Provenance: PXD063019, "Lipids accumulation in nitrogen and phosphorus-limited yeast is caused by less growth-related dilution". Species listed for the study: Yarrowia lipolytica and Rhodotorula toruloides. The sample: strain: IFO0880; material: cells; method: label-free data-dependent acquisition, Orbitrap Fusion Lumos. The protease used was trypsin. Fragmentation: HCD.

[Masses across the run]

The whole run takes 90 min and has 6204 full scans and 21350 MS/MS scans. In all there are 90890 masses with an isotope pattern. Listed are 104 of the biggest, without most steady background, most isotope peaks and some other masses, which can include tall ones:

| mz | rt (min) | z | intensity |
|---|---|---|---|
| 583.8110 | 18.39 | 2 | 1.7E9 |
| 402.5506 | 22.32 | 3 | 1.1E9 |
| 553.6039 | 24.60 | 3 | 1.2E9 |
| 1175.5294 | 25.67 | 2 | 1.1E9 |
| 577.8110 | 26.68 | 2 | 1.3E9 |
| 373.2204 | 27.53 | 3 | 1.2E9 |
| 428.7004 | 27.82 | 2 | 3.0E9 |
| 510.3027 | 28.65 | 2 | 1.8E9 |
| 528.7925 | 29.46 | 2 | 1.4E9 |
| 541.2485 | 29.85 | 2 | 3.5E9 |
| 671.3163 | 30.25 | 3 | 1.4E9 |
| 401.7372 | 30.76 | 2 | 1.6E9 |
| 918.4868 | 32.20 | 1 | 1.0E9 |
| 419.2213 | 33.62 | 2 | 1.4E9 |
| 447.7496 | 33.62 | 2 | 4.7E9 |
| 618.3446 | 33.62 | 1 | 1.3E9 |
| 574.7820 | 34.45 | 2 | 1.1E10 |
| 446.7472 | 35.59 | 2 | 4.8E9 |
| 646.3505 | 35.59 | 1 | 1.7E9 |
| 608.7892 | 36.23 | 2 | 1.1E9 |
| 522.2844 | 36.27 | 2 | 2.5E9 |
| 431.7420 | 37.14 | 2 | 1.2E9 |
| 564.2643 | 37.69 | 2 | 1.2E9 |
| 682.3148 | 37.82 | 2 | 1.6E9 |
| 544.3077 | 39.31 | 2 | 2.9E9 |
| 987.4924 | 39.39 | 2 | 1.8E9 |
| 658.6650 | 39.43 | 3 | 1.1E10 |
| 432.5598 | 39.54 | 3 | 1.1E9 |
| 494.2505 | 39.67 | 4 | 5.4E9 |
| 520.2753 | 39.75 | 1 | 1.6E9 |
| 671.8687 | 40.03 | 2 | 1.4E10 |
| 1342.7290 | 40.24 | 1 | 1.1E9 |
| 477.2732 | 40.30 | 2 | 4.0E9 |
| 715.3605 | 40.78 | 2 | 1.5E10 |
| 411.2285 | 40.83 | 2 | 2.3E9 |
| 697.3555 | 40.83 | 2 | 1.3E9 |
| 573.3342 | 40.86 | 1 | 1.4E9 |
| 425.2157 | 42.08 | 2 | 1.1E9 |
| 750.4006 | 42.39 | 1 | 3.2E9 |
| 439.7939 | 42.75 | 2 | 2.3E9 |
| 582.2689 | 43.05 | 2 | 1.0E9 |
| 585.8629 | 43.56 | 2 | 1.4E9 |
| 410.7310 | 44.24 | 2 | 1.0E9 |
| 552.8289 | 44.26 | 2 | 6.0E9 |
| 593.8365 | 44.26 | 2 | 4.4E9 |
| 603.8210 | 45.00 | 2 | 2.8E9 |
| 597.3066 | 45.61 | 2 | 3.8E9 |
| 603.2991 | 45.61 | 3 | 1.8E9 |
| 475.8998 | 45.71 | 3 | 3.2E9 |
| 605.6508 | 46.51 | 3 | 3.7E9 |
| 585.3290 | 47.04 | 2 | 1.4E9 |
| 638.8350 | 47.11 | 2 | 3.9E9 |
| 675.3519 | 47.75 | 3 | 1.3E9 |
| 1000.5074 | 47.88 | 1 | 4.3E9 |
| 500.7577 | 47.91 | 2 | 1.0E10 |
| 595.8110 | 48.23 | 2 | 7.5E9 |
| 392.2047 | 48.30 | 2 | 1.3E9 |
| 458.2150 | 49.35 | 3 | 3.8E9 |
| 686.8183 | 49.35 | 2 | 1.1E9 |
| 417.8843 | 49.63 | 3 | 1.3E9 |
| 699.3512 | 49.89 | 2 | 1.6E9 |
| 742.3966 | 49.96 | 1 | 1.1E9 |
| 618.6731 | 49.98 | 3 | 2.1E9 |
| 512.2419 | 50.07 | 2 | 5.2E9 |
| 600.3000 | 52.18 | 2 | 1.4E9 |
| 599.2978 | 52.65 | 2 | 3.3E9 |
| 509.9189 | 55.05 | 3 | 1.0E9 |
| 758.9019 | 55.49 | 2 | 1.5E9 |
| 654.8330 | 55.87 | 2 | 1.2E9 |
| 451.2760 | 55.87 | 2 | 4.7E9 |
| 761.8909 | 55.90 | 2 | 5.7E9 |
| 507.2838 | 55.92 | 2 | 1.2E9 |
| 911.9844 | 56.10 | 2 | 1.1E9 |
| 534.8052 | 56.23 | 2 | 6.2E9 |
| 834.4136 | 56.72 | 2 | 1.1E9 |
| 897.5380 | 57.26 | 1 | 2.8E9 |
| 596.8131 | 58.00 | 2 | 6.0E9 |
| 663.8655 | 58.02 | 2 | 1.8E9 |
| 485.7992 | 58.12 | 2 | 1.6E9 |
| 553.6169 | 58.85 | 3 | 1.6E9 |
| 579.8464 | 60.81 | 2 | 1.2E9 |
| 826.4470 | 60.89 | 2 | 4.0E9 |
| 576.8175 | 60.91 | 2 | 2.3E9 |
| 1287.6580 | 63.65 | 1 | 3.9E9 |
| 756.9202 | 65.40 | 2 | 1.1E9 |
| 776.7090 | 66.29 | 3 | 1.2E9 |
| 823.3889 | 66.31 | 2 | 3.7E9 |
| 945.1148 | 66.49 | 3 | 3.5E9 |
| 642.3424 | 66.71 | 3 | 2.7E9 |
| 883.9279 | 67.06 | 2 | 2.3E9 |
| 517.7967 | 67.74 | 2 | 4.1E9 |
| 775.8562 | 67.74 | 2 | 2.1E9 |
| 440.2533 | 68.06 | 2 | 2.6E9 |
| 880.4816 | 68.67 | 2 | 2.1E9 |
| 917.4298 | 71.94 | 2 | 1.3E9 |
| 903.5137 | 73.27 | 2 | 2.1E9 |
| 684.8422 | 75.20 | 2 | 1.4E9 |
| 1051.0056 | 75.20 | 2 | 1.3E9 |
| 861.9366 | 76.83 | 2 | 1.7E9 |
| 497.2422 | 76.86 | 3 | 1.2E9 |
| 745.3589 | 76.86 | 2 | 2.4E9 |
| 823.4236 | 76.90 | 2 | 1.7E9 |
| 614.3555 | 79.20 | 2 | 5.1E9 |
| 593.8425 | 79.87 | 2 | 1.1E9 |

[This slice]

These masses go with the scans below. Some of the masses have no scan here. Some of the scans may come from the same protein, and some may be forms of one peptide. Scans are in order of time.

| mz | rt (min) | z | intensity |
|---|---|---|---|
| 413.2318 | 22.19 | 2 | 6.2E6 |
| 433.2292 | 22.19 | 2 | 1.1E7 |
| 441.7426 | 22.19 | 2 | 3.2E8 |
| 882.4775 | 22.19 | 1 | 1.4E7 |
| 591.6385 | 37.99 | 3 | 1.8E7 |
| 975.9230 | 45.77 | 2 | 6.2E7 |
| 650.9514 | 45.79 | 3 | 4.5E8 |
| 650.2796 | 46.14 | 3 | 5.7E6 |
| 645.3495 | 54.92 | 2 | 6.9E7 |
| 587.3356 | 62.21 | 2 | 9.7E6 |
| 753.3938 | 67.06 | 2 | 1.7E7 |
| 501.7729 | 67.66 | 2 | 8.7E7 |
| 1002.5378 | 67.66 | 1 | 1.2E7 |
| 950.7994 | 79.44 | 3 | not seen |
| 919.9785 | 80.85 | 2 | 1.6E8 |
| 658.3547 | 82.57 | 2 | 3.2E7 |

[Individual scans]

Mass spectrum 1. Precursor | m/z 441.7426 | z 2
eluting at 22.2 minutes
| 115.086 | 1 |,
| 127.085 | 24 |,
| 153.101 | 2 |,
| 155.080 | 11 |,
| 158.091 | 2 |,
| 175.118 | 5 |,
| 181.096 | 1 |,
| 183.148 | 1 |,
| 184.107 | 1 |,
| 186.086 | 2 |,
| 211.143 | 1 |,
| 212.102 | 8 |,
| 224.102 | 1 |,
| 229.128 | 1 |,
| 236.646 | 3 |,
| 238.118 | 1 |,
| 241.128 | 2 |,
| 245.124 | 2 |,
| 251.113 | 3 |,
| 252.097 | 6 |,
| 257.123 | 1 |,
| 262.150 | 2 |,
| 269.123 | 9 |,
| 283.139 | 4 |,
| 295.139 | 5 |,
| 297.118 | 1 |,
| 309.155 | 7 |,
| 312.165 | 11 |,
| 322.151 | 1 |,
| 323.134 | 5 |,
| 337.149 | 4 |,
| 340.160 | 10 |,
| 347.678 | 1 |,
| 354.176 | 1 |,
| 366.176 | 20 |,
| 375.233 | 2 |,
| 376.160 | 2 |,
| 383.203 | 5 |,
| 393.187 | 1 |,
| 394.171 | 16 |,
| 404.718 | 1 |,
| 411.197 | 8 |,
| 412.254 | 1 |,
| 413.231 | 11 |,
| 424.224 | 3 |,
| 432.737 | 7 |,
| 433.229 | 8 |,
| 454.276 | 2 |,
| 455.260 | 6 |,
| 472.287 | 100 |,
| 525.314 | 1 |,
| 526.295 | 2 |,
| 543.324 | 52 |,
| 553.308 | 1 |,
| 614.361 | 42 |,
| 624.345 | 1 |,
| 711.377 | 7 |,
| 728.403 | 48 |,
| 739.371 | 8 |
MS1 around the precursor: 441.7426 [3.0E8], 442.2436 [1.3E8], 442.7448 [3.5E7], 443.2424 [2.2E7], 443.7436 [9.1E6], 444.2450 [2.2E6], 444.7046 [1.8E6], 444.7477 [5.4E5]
Call: GPNAAPLSR, 99%
Interpreted peaks: y(4) (472.287); y(5) (543.324); y(7) (728.403); y(6) (614.361); a(2) (127.085); b(5)-NH3 (394.171); y(8)^2 (413.231); b(2) (155.080); a(4) (312.165); b(4) (340.160); b(3) (269.123); precursor-NH3^2 (433.229); int. PN (212.102); b(5) (411.197); precursor-H2O^2 (432.737); y(7)-NH3 (711.377); y(4)-NH3 (455.260); b(3)-NH3 (252.097); a(5) (383.203); b(4)-NH3 (323.134); y(1) (175.118); int. PNA (283.139); b(3)-H2O (251.113); y(4)^2 (236.646); y(2) (262.150); y(1)-NH3 (158.091); y(4)-H2O (454.276); int. NA (186.086); y(3) (375.233); y(5)-NH3 (526.295); a(3) (241.128); y(2)-NH3 (245.124); int. PL-CO (183.148); y(8)-NH3^2 (404.718); int. PN-CO (184.107); b(4)-H2O (322.151); int. PNAA (354.176); b(5)-H2O (393.187); y(5)-H2O (525.314); int. NAA (257.123); int. PL (211.143)

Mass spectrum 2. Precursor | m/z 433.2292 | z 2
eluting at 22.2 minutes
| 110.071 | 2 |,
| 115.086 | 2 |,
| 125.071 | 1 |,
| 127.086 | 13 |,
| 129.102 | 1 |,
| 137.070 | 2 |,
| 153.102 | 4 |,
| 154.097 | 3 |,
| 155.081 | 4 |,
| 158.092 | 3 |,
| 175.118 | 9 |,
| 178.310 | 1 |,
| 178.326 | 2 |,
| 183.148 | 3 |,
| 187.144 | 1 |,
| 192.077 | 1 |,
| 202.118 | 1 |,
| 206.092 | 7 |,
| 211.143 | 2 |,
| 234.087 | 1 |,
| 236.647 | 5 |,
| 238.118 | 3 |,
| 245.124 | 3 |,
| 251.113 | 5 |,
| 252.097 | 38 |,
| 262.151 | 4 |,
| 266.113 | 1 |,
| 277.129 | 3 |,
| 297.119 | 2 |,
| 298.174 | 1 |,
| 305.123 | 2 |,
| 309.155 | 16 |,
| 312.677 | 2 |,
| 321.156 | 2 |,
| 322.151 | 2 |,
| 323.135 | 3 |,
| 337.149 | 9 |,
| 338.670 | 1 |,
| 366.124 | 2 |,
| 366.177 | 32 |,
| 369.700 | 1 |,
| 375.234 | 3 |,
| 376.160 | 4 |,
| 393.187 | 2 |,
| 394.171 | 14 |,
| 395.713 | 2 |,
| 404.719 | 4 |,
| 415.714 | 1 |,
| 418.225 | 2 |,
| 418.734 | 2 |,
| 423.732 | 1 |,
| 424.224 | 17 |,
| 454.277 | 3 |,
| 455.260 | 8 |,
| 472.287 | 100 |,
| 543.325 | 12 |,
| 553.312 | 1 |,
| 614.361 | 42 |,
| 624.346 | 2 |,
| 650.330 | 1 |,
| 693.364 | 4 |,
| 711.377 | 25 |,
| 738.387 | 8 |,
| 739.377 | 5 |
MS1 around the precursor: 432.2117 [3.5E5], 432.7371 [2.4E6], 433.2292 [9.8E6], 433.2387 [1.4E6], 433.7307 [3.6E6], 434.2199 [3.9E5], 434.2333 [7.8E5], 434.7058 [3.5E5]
Against scan 1, this peptide measures about 17.03 Da lighter. The peaks in common include scan 1's b(2), y(1), y(2), y(3), y(4), y(4)^2, y(5) and y(6). Moved by the same mass, divided by the ion's charge: scan 1's b(3) to 252.097, b(4) to 323.135, b(5) to 394.171, y(7) to 711.377, y(8)^2 to 404.719.
Call: GPN(-nh3)AAPLSR, 90%
Interpreted peaks: y(4) (472.287); y(6) (614.361); b(3) (252.097); a(5) (366.177); y(7) (711.377); precursor-H2O^2 (424.224); b(5) (394.171); a(2) (127.086); y(5) (543.325); int. PN(-nh3)AA (337.149); y(1) (175.118); y(4)-NH3 (455.260); y(4)^2 (236.647); b(5)-H2O (376.160); b(2) (155.081); y(2) (262.151); y(7)-H2O (693.364); y(8)^2 (404.719); y(3) (375.234); b(4) (323.135); y(2)-NH3 (245.124); y(4)-H2O (454.277); int. PL-CO (183.148); y(1)-NH3 (158.092); int. PL (211.143); b(4)-H2O (305.123); b(2)-H2O (137.070); y(8)-H2O^2 (395.713); b(3)-H2O (234.087); int. PN(-nh3)A (266.113); int. PLS (298.174)

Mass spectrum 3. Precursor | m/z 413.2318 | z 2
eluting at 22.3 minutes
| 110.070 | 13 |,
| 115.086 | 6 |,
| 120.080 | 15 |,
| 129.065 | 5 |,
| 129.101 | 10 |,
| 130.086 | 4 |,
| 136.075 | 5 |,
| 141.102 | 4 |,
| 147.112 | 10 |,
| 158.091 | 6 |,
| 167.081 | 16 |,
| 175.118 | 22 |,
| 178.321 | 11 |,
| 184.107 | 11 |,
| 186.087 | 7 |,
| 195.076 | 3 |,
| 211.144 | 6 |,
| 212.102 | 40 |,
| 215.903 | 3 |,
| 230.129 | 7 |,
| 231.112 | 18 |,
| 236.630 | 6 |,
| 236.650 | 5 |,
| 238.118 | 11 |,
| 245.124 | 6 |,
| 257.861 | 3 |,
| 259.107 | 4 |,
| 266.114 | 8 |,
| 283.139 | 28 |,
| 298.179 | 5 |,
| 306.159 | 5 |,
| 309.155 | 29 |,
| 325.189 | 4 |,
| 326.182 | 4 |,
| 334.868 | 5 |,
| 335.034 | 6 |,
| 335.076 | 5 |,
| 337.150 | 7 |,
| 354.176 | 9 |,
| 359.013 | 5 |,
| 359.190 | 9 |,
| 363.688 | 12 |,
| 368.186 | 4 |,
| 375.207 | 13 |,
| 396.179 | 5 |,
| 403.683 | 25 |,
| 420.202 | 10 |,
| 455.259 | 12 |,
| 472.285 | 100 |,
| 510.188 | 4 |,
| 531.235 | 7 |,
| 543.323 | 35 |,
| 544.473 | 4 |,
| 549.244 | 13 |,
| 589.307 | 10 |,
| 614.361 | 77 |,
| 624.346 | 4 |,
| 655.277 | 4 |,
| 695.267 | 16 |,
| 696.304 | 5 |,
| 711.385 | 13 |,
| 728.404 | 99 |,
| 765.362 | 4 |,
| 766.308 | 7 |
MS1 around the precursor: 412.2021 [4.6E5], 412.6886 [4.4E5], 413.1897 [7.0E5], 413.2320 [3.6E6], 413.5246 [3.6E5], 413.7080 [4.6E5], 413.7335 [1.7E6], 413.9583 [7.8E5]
Against scan 1, the neutral mass is about 57.02 Da lighter. The two peak together, so the shorter may have broken off the longer in the ion source. Recurring here: scan 1's y(1), y(4), y(4)^2, y(5), y(6) and y(7). Moved by the same mass: that scan's b(3) to 212.102 (b(2) here), b(4) to 283.139 (b(3) here), b(5) to 354.176 (b(4) here).
Call: PNAAPLSR, 99%
Interpreted peaks: y(4) (472.285); y(7) (728.404); y(6) (614.361); b(2) (212.102); y(5) (543.323); b(3) (283.139); y(1) (175.118); y(7)-NH3 (711.385); y(4)-NH3 (455.259); a(2) (184.107); b(4) (354.176); b(3)-NH3 (266.114); b(4)-NH3 (337.150); int. NA (186.087); y(2)-NH3 (245.124); int. PL (211.144); y(1)-NH3 (158.091); y(4)^2 (236.650); a(4) (326.182); b(2)-NH3 (195.076)

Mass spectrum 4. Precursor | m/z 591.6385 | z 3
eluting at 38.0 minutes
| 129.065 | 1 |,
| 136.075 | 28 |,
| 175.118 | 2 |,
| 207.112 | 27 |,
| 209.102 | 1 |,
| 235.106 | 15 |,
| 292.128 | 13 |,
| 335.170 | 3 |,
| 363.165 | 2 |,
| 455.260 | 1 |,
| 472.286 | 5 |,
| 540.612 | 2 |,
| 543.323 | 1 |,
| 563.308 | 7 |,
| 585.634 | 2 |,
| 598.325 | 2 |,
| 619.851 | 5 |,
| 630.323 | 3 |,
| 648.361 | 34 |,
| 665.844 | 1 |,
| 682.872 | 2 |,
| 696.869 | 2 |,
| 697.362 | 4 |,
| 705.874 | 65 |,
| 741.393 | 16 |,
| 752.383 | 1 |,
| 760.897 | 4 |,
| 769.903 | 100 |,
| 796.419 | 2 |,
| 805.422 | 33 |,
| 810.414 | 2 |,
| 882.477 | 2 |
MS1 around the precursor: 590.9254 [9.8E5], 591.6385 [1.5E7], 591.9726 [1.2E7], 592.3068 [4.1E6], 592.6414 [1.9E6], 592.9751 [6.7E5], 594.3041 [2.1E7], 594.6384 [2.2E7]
Compared with scan 1, the neutral mass is about 890.42 Da heavier. Recurring here: scan 1's y(1), y(4) and y(5).
Call: YAGADGLSRGPNAAPLSR, 99%
Interpreted peaks: y(16)^2 (769.903); y(14)^2 (705.874); y(13)^2 (648.361); y(17)^2 (805.422); immonium Y (136.075); a(2) (207.112); y(15)^2 (741.393); b(2) (235.106); b(3) (292.128); y(11)^2 (563.308); y(12)^2 (619.851); y(4) (472.286); y(14)-NH3^2 (697.362); y(16)-H2O^2 (760.897); a(4) (335.170); y(9) (882.477); y(14)-H2O^2 (696.869); precursor-H2O^3 (585.634); b(4) (363.165); y(17)-H2O^2 (796.419); y(1) (175.118); y(5) (543.323); y(4)-NH3 (455.260); int. AG (129.065)

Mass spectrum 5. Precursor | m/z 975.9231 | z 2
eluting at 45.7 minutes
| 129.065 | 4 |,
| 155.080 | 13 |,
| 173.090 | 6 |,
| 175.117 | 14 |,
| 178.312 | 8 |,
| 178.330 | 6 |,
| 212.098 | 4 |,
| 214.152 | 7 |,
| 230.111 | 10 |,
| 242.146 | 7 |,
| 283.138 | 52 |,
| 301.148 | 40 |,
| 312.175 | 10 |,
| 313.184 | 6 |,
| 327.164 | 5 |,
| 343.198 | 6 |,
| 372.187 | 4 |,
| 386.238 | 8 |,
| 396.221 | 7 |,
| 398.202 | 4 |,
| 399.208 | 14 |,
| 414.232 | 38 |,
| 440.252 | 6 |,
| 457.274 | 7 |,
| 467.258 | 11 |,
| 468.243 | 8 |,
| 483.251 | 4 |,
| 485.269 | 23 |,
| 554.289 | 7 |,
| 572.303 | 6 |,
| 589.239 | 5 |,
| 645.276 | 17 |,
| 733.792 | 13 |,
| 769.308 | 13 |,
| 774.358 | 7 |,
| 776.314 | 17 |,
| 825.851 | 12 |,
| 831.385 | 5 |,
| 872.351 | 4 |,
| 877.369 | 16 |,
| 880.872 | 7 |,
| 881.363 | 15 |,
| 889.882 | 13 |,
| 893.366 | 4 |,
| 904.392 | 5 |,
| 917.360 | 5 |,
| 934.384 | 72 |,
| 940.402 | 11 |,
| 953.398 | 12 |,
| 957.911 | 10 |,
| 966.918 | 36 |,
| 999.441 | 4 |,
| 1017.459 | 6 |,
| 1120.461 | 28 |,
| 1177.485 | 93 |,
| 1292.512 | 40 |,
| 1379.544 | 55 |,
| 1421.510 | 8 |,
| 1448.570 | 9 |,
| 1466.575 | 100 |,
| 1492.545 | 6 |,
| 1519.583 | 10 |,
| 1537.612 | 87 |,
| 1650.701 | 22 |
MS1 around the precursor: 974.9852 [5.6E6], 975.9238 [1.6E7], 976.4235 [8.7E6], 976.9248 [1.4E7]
Call: ATQLASSDGWGTM(ox)C(nem)SHR selected as M+2, 98%
Interpreted peaks: b(3)-H2O (283.138); b(3) (301.148); b(4) (414.232); b(5) (485.269); y(1) (175.117); y(3) (399.208); b(2)-H2O (155.080); b(5)-H2O (467.258); y(2) (312.175); a(4) (386.238); b(5)-NH3 (468.243); b(6)-H2O (554.289); b(4)-H2O (396.221); b(8) (774.358); a(5) (457.274); b(6) (572.303); b(10) (1017.459); int. TQL (343.198); int. QLA (313.184); b(2) (173.090); b(9) (831.385); b(10)-H2O (999.441)

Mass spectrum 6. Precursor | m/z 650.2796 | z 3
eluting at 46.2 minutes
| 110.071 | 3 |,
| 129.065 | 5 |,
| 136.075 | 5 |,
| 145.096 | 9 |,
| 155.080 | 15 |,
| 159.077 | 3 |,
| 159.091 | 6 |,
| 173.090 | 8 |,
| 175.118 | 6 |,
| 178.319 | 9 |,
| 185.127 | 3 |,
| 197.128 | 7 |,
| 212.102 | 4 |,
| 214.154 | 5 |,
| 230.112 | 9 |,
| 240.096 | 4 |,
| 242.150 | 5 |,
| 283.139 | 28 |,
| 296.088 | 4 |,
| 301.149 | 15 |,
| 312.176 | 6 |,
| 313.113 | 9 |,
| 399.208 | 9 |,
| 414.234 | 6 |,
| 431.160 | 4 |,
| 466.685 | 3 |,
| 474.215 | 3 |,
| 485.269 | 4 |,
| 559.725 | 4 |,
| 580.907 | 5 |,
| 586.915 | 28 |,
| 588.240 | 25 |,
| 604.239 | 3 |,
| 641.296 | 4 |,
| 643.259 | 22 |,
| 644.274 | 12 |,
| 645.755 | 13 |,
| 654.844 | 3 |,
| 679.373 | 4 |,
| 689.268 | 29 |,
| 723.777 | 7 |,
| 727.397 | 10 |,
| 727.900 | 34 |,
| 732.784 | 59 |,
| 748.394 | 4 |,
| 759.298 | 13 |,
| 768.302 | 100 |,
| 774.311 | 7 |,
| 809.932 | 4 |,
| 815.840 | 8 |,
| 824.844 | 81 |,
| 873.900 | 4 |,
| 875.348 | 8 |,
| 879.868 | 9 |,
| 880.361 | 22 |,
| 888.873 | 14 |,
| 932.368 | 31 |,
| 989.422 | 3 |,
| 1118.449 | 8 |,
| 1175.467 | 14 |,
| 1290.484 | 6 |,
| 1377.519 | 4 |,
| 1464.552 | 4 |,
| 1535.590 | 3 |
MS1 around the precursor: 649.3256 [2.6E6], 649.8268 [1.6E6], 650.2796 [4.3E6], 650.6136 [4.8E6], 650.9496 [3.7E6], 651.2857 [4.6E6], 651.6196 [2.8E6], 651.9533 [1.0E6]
Call: ATQLASSDGWGTM(ox)C(nem)SHR, 99%
Interpreted peaks: y(13)^2 (768.302); y(14)^2 (824.844); y(12)^2 (732.784); y(7) (932.368); y(11)^2 (689.268); b(3)-H2O (283.139); y(9)^2 (588.240); y(15)-NH3^2 (880.361); b(2)-H2O (155.080); b(3) (301.149); y(15)^2 (888.873); y(9) (1175.467); y(13)-H2O^2 (759.298); y(10)^2 (645.755); precursor-H2O^3 (644.274); a(2) (145.096); y(15)-H2O^2 (879.868); y(3) (399.208); int. TQ (230.112); y(6) (875.348); b(2) (173.090); y(14)-H2O^2 (815.840); y(8) (1118.449); y(12)-H2O^2 (723.777); y(5) (774.311); b(4) (414.234); y(1) (175.118); y(2) (312.176); immonium W (159.091); y(10) (1290.484); int. QL (242.150); int. QL-CO (214.154); b(5) (485.269); int. TQ-H2O (212.102); y(11) (1377.519); y(8)^2 (559.725); y(12) (1464.552); y(7)^2 (466.685); int. AS (159.077); immonium H (110.071); int. LA (185.127); y(13) (1535.590)

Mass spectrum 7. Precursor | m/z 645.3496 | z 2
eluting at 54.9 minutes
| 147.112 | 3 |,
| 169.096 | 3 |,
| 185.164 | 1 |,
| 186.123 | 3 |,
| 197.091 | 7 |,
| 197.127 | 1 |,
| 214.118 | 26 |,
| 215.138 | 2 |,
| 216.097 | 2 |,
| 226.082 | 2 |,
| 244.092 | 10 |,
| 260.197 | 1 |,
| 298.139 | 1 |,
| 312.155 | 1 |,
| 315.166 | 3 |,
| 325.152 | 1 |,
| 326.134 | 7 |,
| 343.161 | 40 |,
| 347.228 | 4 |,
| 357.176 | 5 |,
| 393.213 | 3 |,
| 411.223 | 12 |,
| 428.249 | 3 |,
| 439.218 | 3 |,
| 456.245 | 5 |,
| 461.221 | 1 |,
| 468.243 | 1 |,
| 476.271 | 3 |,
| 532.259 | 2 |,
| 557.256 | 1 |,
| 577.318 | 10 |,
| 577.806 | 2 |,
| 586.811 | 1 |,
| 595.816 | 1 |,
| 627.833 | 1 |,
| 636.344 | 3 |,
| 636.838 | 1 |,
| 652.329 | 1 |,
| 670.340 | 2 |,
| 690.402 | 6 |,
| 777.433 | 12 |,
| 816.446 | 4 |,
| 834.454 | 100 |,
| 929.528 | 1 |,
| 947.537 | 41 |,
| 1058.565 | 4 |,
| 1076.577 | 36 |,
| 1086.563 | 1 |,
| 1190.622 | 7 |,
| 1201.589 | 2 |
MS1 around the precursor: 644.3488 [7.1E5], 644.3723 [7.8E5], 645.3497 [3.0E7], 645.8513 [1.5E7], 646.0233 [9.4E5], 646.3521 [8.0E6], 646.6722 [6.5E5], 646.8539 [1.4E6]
Call: VNQ(deam)IGSITESIK, 99%
Interpreted peaks: y(8) (834.454); y(9) (947.537); b(3) (343.161); y(10) (1076.577); b(2) (214.118); y(7) (777.433); y(5) (577.318); int. NQ(deam) (244.092); b(3)-NH3 (326.134); b(2)-NH3 (197.091); y(11) (1190.622); y(6) (690.402); int. NQ(deam)I (357.176); b(4) (456.245); y(8)-H2O (816.446); y(3) (347.228); y(10)-H2O (1058.565); precursor-H2O^2 (636.344); a(4) (428.249); b(4)-NH3 (439.218); a(2) (186.123); y(4) (476.271); y(1) (147.112); a(3) (315.166); int. IT (215.138); int. NQ(deam)-CO (216.097); precursor-NH3^2 (636.838); int. IT-H2O (197.127); y(11)^2 (595.816); y(2) (260.197); b(3)-H2O (325.152); y(11)-H2O^2 (586.811); y(9)-H2O (929.528)

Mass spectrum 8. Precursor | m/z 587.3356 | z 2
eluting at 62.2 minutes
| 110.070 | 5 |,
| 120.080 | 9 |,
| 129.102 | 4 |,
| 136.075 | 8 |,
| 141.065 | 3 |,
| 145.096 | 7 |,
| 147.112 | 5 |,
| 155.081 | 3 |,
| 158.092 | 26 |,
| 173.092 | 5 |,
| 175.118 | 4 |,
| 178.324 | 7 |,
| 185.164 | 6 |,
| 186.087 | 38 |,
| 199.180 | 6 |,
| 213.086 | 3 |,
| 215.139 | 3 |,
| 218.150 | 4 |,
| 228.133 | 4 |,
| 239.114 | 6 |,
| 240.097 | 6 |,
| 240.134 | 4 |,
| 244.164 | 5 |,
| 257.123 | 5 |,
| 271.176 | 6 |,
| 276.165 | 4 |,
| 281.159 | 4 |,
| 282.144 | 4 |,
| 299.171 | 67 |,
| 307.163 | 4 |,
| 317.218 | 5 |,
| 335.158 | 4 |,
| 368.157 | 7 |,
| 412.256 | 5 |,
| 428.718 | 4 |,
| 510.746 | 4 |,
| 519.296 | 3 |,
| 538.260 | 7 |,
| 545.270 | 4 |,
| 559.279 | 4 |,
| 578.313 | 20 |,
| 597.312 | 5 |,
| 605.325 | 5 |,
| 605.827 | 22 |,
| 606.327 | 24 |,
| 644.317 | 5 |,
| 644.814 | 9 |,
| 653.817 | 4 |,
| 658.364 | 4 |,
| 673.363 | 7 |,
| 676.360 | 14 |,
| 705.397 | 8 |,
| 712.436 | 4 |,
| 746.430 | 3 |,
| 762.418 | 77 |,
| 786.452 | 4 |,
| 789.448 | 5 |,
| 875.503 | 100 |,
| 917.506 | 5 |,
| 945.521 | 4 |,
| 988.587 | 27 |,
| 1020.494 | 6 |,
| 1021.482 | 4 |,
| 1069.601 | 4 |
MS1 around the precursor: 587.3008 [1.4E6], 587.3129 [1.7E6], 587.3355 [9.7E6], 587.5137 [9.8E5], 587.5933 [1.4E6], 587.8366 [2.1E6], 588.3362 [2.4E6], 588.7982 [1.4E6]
Call: NAILGVSMAVAK, 99%
Interpreted peaks: y(9) (875.503); y(8) (762.418); b(3) (299.171); b(2) (186.087); y(10) (988.587); a(2) (158.092); y(6) (606.327); y(7) (705.397); a(3) (271.176); y(1) (147.112); y(3) (317.218); b(4) (412.256); b(3)-NH3 (282.144); y(2) (218.150); b(3)-H2O (281.159); y(1)-H2O (129.102); y(5) (519.296)

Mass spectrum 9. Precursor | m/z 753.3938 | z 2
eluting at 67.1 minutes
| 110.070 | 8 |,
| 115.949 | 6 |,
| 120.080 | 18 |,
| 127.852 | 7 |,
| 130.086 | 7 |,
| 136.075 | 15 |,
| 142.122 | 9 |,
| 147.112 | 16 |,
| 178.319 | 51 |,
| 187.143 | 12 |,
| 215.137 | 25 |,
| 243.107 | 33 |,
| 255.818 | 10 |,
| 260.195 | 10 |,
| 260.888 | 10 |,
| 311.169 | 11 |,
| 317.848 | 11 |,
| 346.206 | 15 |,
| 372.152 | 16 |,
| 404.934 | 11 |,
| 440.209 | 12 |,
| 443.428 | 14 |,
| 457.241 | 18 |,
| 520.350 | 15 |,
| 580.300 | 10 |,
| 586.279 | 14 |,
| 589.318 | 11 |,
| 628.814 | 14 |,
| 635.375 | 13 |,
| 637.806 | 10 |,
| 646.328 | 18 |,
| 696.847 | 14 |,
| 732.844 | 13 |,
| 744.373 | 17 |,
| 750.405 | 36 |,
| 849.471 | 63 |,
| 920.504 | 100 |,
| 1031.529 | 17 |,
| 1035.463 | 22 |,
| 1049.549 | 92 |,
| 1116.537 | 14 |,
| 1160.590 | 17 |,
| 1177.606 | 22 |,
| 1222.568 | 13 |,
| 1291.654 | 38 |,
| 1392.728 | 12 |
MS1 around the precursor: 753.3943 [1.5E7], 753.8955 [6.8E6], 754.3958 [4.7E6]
Call: ITNQEAVDDFLIK, 99%
Interpreted peaks: y(8) (920.504); y(9) (1049.549); y(7) (849.471); y(11) (1291.654); y(6) (750.405); int. NQ (243.107); b(2) (215.137); y(10) (1177.606); immonium F (120.080); y(11)^2 (646.328); b(4) (457.241); y(10)-NH3 (1160.590); y(9)-H2O (1031.529); y(1) (147.112); int. NQE (372.152); y(4) (520.350); y(12)^2 (696.847); b(5) (586.279); y(5) (635.375); b(4)-NH3 (440.209); a(2) (187.143); y(12) (1392.728); b(3)-H2O (311.169); y(10)^2 (589.318); y(2) (260.195); y(10)-H2O^2 (580.300); y(11)-NH3^2 (637.806); y(1)-NH3 (130.086)

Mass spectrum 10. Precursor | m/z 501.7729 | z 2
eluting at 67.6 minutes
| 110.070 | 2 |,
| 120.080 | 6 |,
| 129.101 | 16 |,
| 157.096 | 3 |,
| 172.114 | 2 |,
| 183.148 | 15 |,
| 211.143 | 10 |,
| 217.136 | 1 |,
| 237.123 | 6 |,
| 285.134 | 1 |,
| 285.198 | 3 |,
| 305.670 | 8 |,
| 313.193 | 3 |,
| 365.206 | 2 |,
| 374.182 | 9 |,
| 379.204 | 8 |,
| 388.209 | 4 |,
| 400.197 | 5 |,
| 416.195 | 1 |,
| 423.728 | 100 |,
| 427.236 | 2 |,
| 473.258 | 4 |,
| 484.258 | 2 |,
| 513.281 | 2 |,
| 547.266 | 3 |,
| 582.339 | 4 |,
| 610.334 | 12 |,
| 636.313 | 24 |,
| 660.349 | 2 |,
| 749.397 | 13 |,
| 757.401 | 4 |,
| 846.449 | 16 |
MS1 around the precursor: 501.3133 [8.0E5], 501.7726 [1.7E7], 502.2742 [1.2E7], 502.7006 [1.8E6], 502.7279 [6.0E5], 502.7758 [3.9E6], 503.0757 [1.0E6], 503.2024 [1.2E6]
Call: GVPLYVHFA, 99%
Interpreted peaks: y(7)^2 (423.728); y(5) (636.313); y(7) (846.449); a(2) (129.101); int. PL-CO (183.148); y(6) (749.397); int. PLYVH (610.334); int. PL (211.143); y(3) (374.182); immonium F (120.080); y(2) (237.123); int. YVH (400.197); int. PLYVHF (757.401); b(2) (157.096); int. YVHF (547.266); immonium H (110.070); int. LYVH (513.281); int. HF (285.134)

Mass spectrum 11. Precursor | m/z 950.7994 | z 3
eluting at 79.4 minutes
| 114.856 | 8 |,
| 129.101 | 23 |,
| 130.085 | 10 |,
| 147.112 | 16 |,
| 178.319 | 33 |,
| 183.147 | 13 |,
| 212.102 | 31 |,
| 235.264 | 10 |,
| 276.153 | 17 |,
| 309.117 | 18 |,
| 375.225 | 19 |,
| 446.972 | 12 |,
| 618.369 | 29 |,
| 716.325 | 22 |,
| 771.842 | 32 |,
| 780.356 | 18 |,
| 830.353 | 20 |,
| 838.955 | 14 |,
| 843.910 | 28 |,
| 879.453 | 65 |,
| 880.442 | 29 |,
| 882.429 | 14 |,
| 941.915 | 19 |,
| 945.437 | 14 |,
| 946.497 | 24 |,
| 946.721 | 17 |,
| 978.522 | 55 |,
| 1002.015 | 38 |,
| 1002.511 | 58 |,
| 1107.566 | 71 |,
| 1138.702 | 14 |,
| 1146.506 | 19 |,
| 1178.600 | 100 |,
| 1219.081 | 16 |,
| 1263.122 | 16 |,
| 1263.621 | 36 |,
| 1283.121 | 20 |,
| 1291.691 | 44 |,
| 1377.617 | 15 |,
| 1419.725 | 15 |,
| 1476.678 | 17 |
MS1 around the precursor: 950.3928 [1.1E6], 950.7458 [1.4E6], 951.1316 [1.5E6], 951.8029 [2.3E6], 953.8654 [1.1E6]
Call: NPNSDSSKW(ox)LTGQQLAEVYNNLVEK, 65%
Interpreted peaks: y(10) (1178.600); y(9) (1107.566); y(7) (879.453); y(17)-NH3^2 (1002.511); y(8) (978.522); y(11) (1291.691); y(17)-H2O^2 (1002.015); y(22)^2 13C (1263.621); b(14)-NH3^2 (771.842); b(2) (212.102); y(1)-H2O (129.101); b(13)^2 (716.325); b(8) (830.353); y(3) (375.225); b(14)^2 (780.356); b(3)-NH3 (309.117); y(2) (276.153); y(22)^2 (1263.122); y(1) (147.112); y(12) (1419.725); y(1)-NH3 (130.085)

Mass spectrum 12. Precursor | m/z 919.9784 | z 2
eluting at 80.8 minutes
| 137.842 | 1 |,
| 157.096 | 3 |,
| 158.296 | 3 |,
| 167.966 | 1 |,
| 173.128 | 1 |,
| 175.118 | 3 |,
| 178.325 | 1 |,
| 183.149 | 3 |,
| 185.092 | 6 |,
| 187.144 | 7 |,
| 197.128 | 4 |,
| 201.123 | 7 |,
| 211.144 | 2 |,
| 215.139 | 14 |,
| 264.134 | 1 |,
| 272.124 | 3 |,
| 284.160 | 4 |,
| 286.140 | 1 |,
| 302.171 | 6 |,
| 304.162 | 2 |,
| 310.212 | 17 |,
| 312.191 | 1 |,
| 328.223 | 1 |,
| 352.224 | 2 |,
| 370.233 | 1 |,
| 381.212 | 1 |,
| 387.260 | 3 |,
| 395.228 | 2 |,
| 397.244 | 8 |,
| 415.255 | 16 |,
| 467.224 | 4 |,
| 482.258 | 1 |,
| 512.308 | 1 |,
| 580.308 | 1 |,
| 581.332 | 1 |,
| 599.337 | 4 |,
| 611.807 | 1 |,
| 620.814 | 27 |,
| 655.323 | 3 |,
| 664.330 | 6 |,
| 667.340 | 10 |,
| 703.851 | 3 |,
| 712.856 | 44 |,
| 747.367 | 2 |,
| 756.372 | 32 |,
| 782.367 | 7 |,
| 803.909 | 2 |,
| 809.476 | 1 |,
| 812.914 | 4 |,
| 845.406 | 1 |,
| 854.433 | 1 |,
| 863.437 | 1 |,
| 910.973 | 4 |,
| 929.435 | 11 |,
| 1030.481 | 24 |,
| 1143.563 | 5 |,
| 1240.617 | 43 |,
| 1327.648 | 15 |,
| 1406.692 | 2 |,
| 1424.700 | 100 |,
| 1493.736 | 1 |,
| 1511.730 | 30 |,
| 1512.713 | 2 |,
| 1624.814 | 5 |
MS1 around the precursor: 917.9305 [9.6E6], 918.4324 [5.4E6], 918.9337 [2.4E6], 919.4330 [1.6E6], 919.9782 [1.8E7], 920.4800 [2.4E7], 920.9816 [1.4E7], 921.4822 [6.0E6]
Call: LTISPSPITFDSIYER, 99%
Interpreted peaks: y(12) (1424.700); y(12)^2 (712.856); y(10) (1240.617); y(13)^2 (756.372); y(13) (1511.730); y(10)^2 (620.814); y(8) (1030.481); b(3)-H2O (310.212); b(4) (415.255); y(11) (1327.648); b(2) (215.139); y(7) (929.435); y(5) (667.340); b(4)-H2O (397.244); int. IS (201.123); a(2) (187.144); y(6) (782.367); int. SP (185.092); int. TIS (302.171); y(11)^2 (664.330); y(14) (1624.814); y(9) (1143.563); y(3) (467.224); y(14)^2 (812.914); b(2)-H2O (197.128); precursor-H2O^2 (910.973); int. TIS-H2O (284.160); b(6) (599.337); int. PI-CO (183.149); int. SP-CO (157.096); a(4) (387.260); int. SPS (272.124); y(12)-H2O^2 (703.851); y(1) (175.118); y(11)-H2O^2 (655.323); int. PSPI (395.228); y(12)-H2O (1406.692); y(13)-H2O^2 (747.367); int. PI (211.144); y(2) (304.162); y(14)-H2O^2 (803.909); int. IS-CO (173.128); b(5) (512.308); b(6)-H2O (581.332); y(13)-H2O (1493.736); y(10)-H2O^2 (611.807); int. PIT (312.191); b(3) (328.223); b(8) (809.476); y(15)^2 (863.437); y(4) (580.308); y(15)-H2O^2 (854.433)

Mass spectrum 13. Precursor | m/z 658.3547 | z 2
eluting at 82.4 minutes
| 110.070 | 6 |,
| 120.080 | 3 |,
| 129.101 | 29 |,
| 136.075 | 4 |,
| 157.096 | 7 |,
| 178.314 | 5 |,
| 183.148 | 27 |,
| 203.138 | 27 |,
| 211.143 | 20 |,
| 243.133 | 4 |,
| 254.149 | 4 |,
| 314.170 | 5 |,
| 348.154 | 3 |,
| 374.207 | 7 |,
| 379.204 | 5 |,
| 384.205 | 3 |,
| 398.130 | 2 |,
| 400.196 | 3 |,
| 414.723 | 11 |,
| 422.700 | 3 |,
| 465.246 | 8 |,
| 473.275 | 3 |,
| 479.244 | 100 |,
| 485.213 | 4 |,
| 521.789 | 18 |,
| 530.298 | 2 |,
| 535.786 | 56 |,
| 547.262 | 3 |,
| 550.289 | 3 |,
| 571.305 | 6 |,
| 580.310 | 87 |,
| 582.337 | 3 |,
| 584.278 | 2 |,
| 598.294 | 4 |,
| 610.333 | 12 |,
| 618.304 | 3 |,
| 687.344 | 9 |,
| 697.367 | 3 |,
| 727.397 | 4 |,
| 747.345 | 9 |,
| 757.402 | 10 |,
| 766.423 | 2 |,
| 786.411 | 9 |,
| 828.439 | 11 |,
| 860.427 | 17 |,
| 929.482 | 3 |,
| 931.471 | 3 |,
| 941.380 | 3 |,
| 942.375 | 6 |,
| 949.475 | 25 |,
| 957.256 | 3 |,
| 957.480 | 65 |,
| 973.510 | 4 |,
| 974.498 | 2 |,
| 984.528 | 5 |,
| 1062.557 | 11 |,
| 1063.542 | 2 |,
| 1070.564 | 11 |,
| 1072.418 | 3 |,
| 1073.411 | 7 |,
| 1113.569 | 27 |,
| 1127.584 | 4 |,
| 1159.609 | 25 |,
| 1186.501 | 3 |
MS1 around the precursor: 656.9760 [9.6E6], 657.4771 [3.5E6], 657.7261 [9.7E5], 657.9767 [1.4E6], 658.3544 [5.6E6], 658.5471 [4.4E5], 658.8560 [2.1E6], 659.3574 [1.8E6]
Against scan 10, the neutral mass is about 313.16 Da heavier. Shared peaks include scan 10's b(2). Moved by the same mass: that scan's y(2) to 550.289 (y(5) here), y(3) to 687.344 (y(6) here), y(5) to 949.475 (y(8) here), y(6) to 1062.557 (y(9) here), y(7) to 1159.609 (y(10) here).
Call: GVPLYVHFAELA, 99%
Interpreted peaks: y(10)^2 (580.310); a(2) (129.101); y(2) (203.138); b(10) (1113.569); y(10) (1159.609); y(8) (949.475); int. PLYVH (610.333); y(9) (1062.557); int. PLYVHF (757.402); y(6) (687.344); y(7) (786.411); b(2) (157.096); int. PLY (374.207); immonium H (110.070); y(10)-H2O^2 (571.305); y(3)-H2O (314.170); b(9) (984.528); b(3) (254.149); int. HFAE (485.213); immonium Y (136.075); int. VPLY (473.275); immonium F (120.080); y(5) (550.289); int. YVHF (547.262); int. FAE (348.154); y(8)-H2O (931.471); int. VHF (384.205); int. YVH (400.196); b(7) (766.423); b(5) (530.298)

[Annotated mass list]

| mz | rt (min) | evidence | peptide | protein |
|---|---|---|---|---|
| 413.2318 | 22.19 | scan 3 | PNAAPLSR | phosphopyruvate hydratase (A0A2T0AIZ8) |
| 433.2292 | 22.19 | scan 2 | GPN(-nh3)AAPLSR | phosphopyruvate hydratase (A0A2T0AIZ8) |
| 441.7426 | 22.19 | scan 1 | GPNAAPLSR | phosphopyruvate hydratase (A0A2T0AIZ8) |
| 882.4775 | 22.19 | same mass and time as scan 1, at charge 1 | GPNAAPLSR | phosphopyruvate hydratase (A0A2T0AIZ8) |
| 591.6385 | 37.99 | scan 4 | YAGADGLSRGPNAAPLSR | phosphopyruvate hydratase (A0A2T0AIZ8) |
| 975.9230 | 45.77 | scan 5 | ATQLASSDGWGTM(ox)C(nem)SHR selected as M+2 | phosphopyruvate hydratase (A0A2T0AIZ8) |
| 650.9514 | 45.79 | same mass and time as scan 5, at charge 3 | ATQLASSDGWGTM(ox)C(nem)SHR selected as M+2 | phosphopyruvate hydratase (A0A2T0AIZ8) |
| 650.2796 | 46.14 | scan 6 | ATQLASSDGWGTM(ox)C(nem)SHR | phosphopyruvate hydratase (A0A2T0AIZ8) |
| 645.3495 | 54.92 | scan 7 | VNQ(deam)IGSITESIK | phosphopyruvate hydratase (A0A2T0AIZ8) |
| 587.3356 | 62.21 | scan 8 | NAILGVSMAVAK | phosphopyruvate hydratase (A0A2T0AIZ8) |
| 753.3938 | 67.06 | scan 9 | ITNQEAVDDFLIK | phosphopyruvate hydratase (A0A2T0AIZ8) |
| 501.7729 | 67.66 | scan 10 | GVPLYVHFA | phosphopyruvate hydratase (A0A2T0AIZ8) |
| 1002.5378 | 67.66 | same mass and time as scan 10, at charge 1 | GVPLYVHFA | phosphopyruvate hydratase (A0A2T0AIZ8) |
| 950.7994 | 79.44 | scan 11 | NPNSDSSKW(ox)LTGQQLAEVYNNLVEK (uncertain) | phosphopyruvate hydratase (A0A2T0AIZ8), if the peptide is right |
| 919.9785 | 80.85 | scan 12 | LTISPSPITFDSIYER | BY PROTMAP: gi|472586208|gb|EMS23736.1| translation Initiation factor eIF-4e [Rhodosporidium toruloides NP11] gi|647397706|emb|CDR40942.1| RHTO0S05e09362g1_1 [Rhodosporidium toruloides] (A0A0K3CSQ7) |
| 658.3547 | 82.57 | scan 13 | GVPLYVHFAELA | phosphopyruvate hydratase (A0A2T0AIZ8) |

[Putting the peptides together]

- Scans 1, 2, 3, 4, 5, 6, 7, 8, 9, 10 and 13: 9 peptides of phosphopyruvate hydratase (AAT19DRAFT_9037, A0A2T0AIZ8). These scans cover residues 111-123, 136-147, 154-165, 373-401 and 455-472 of its 473 residues. Scan 11 may belong here too.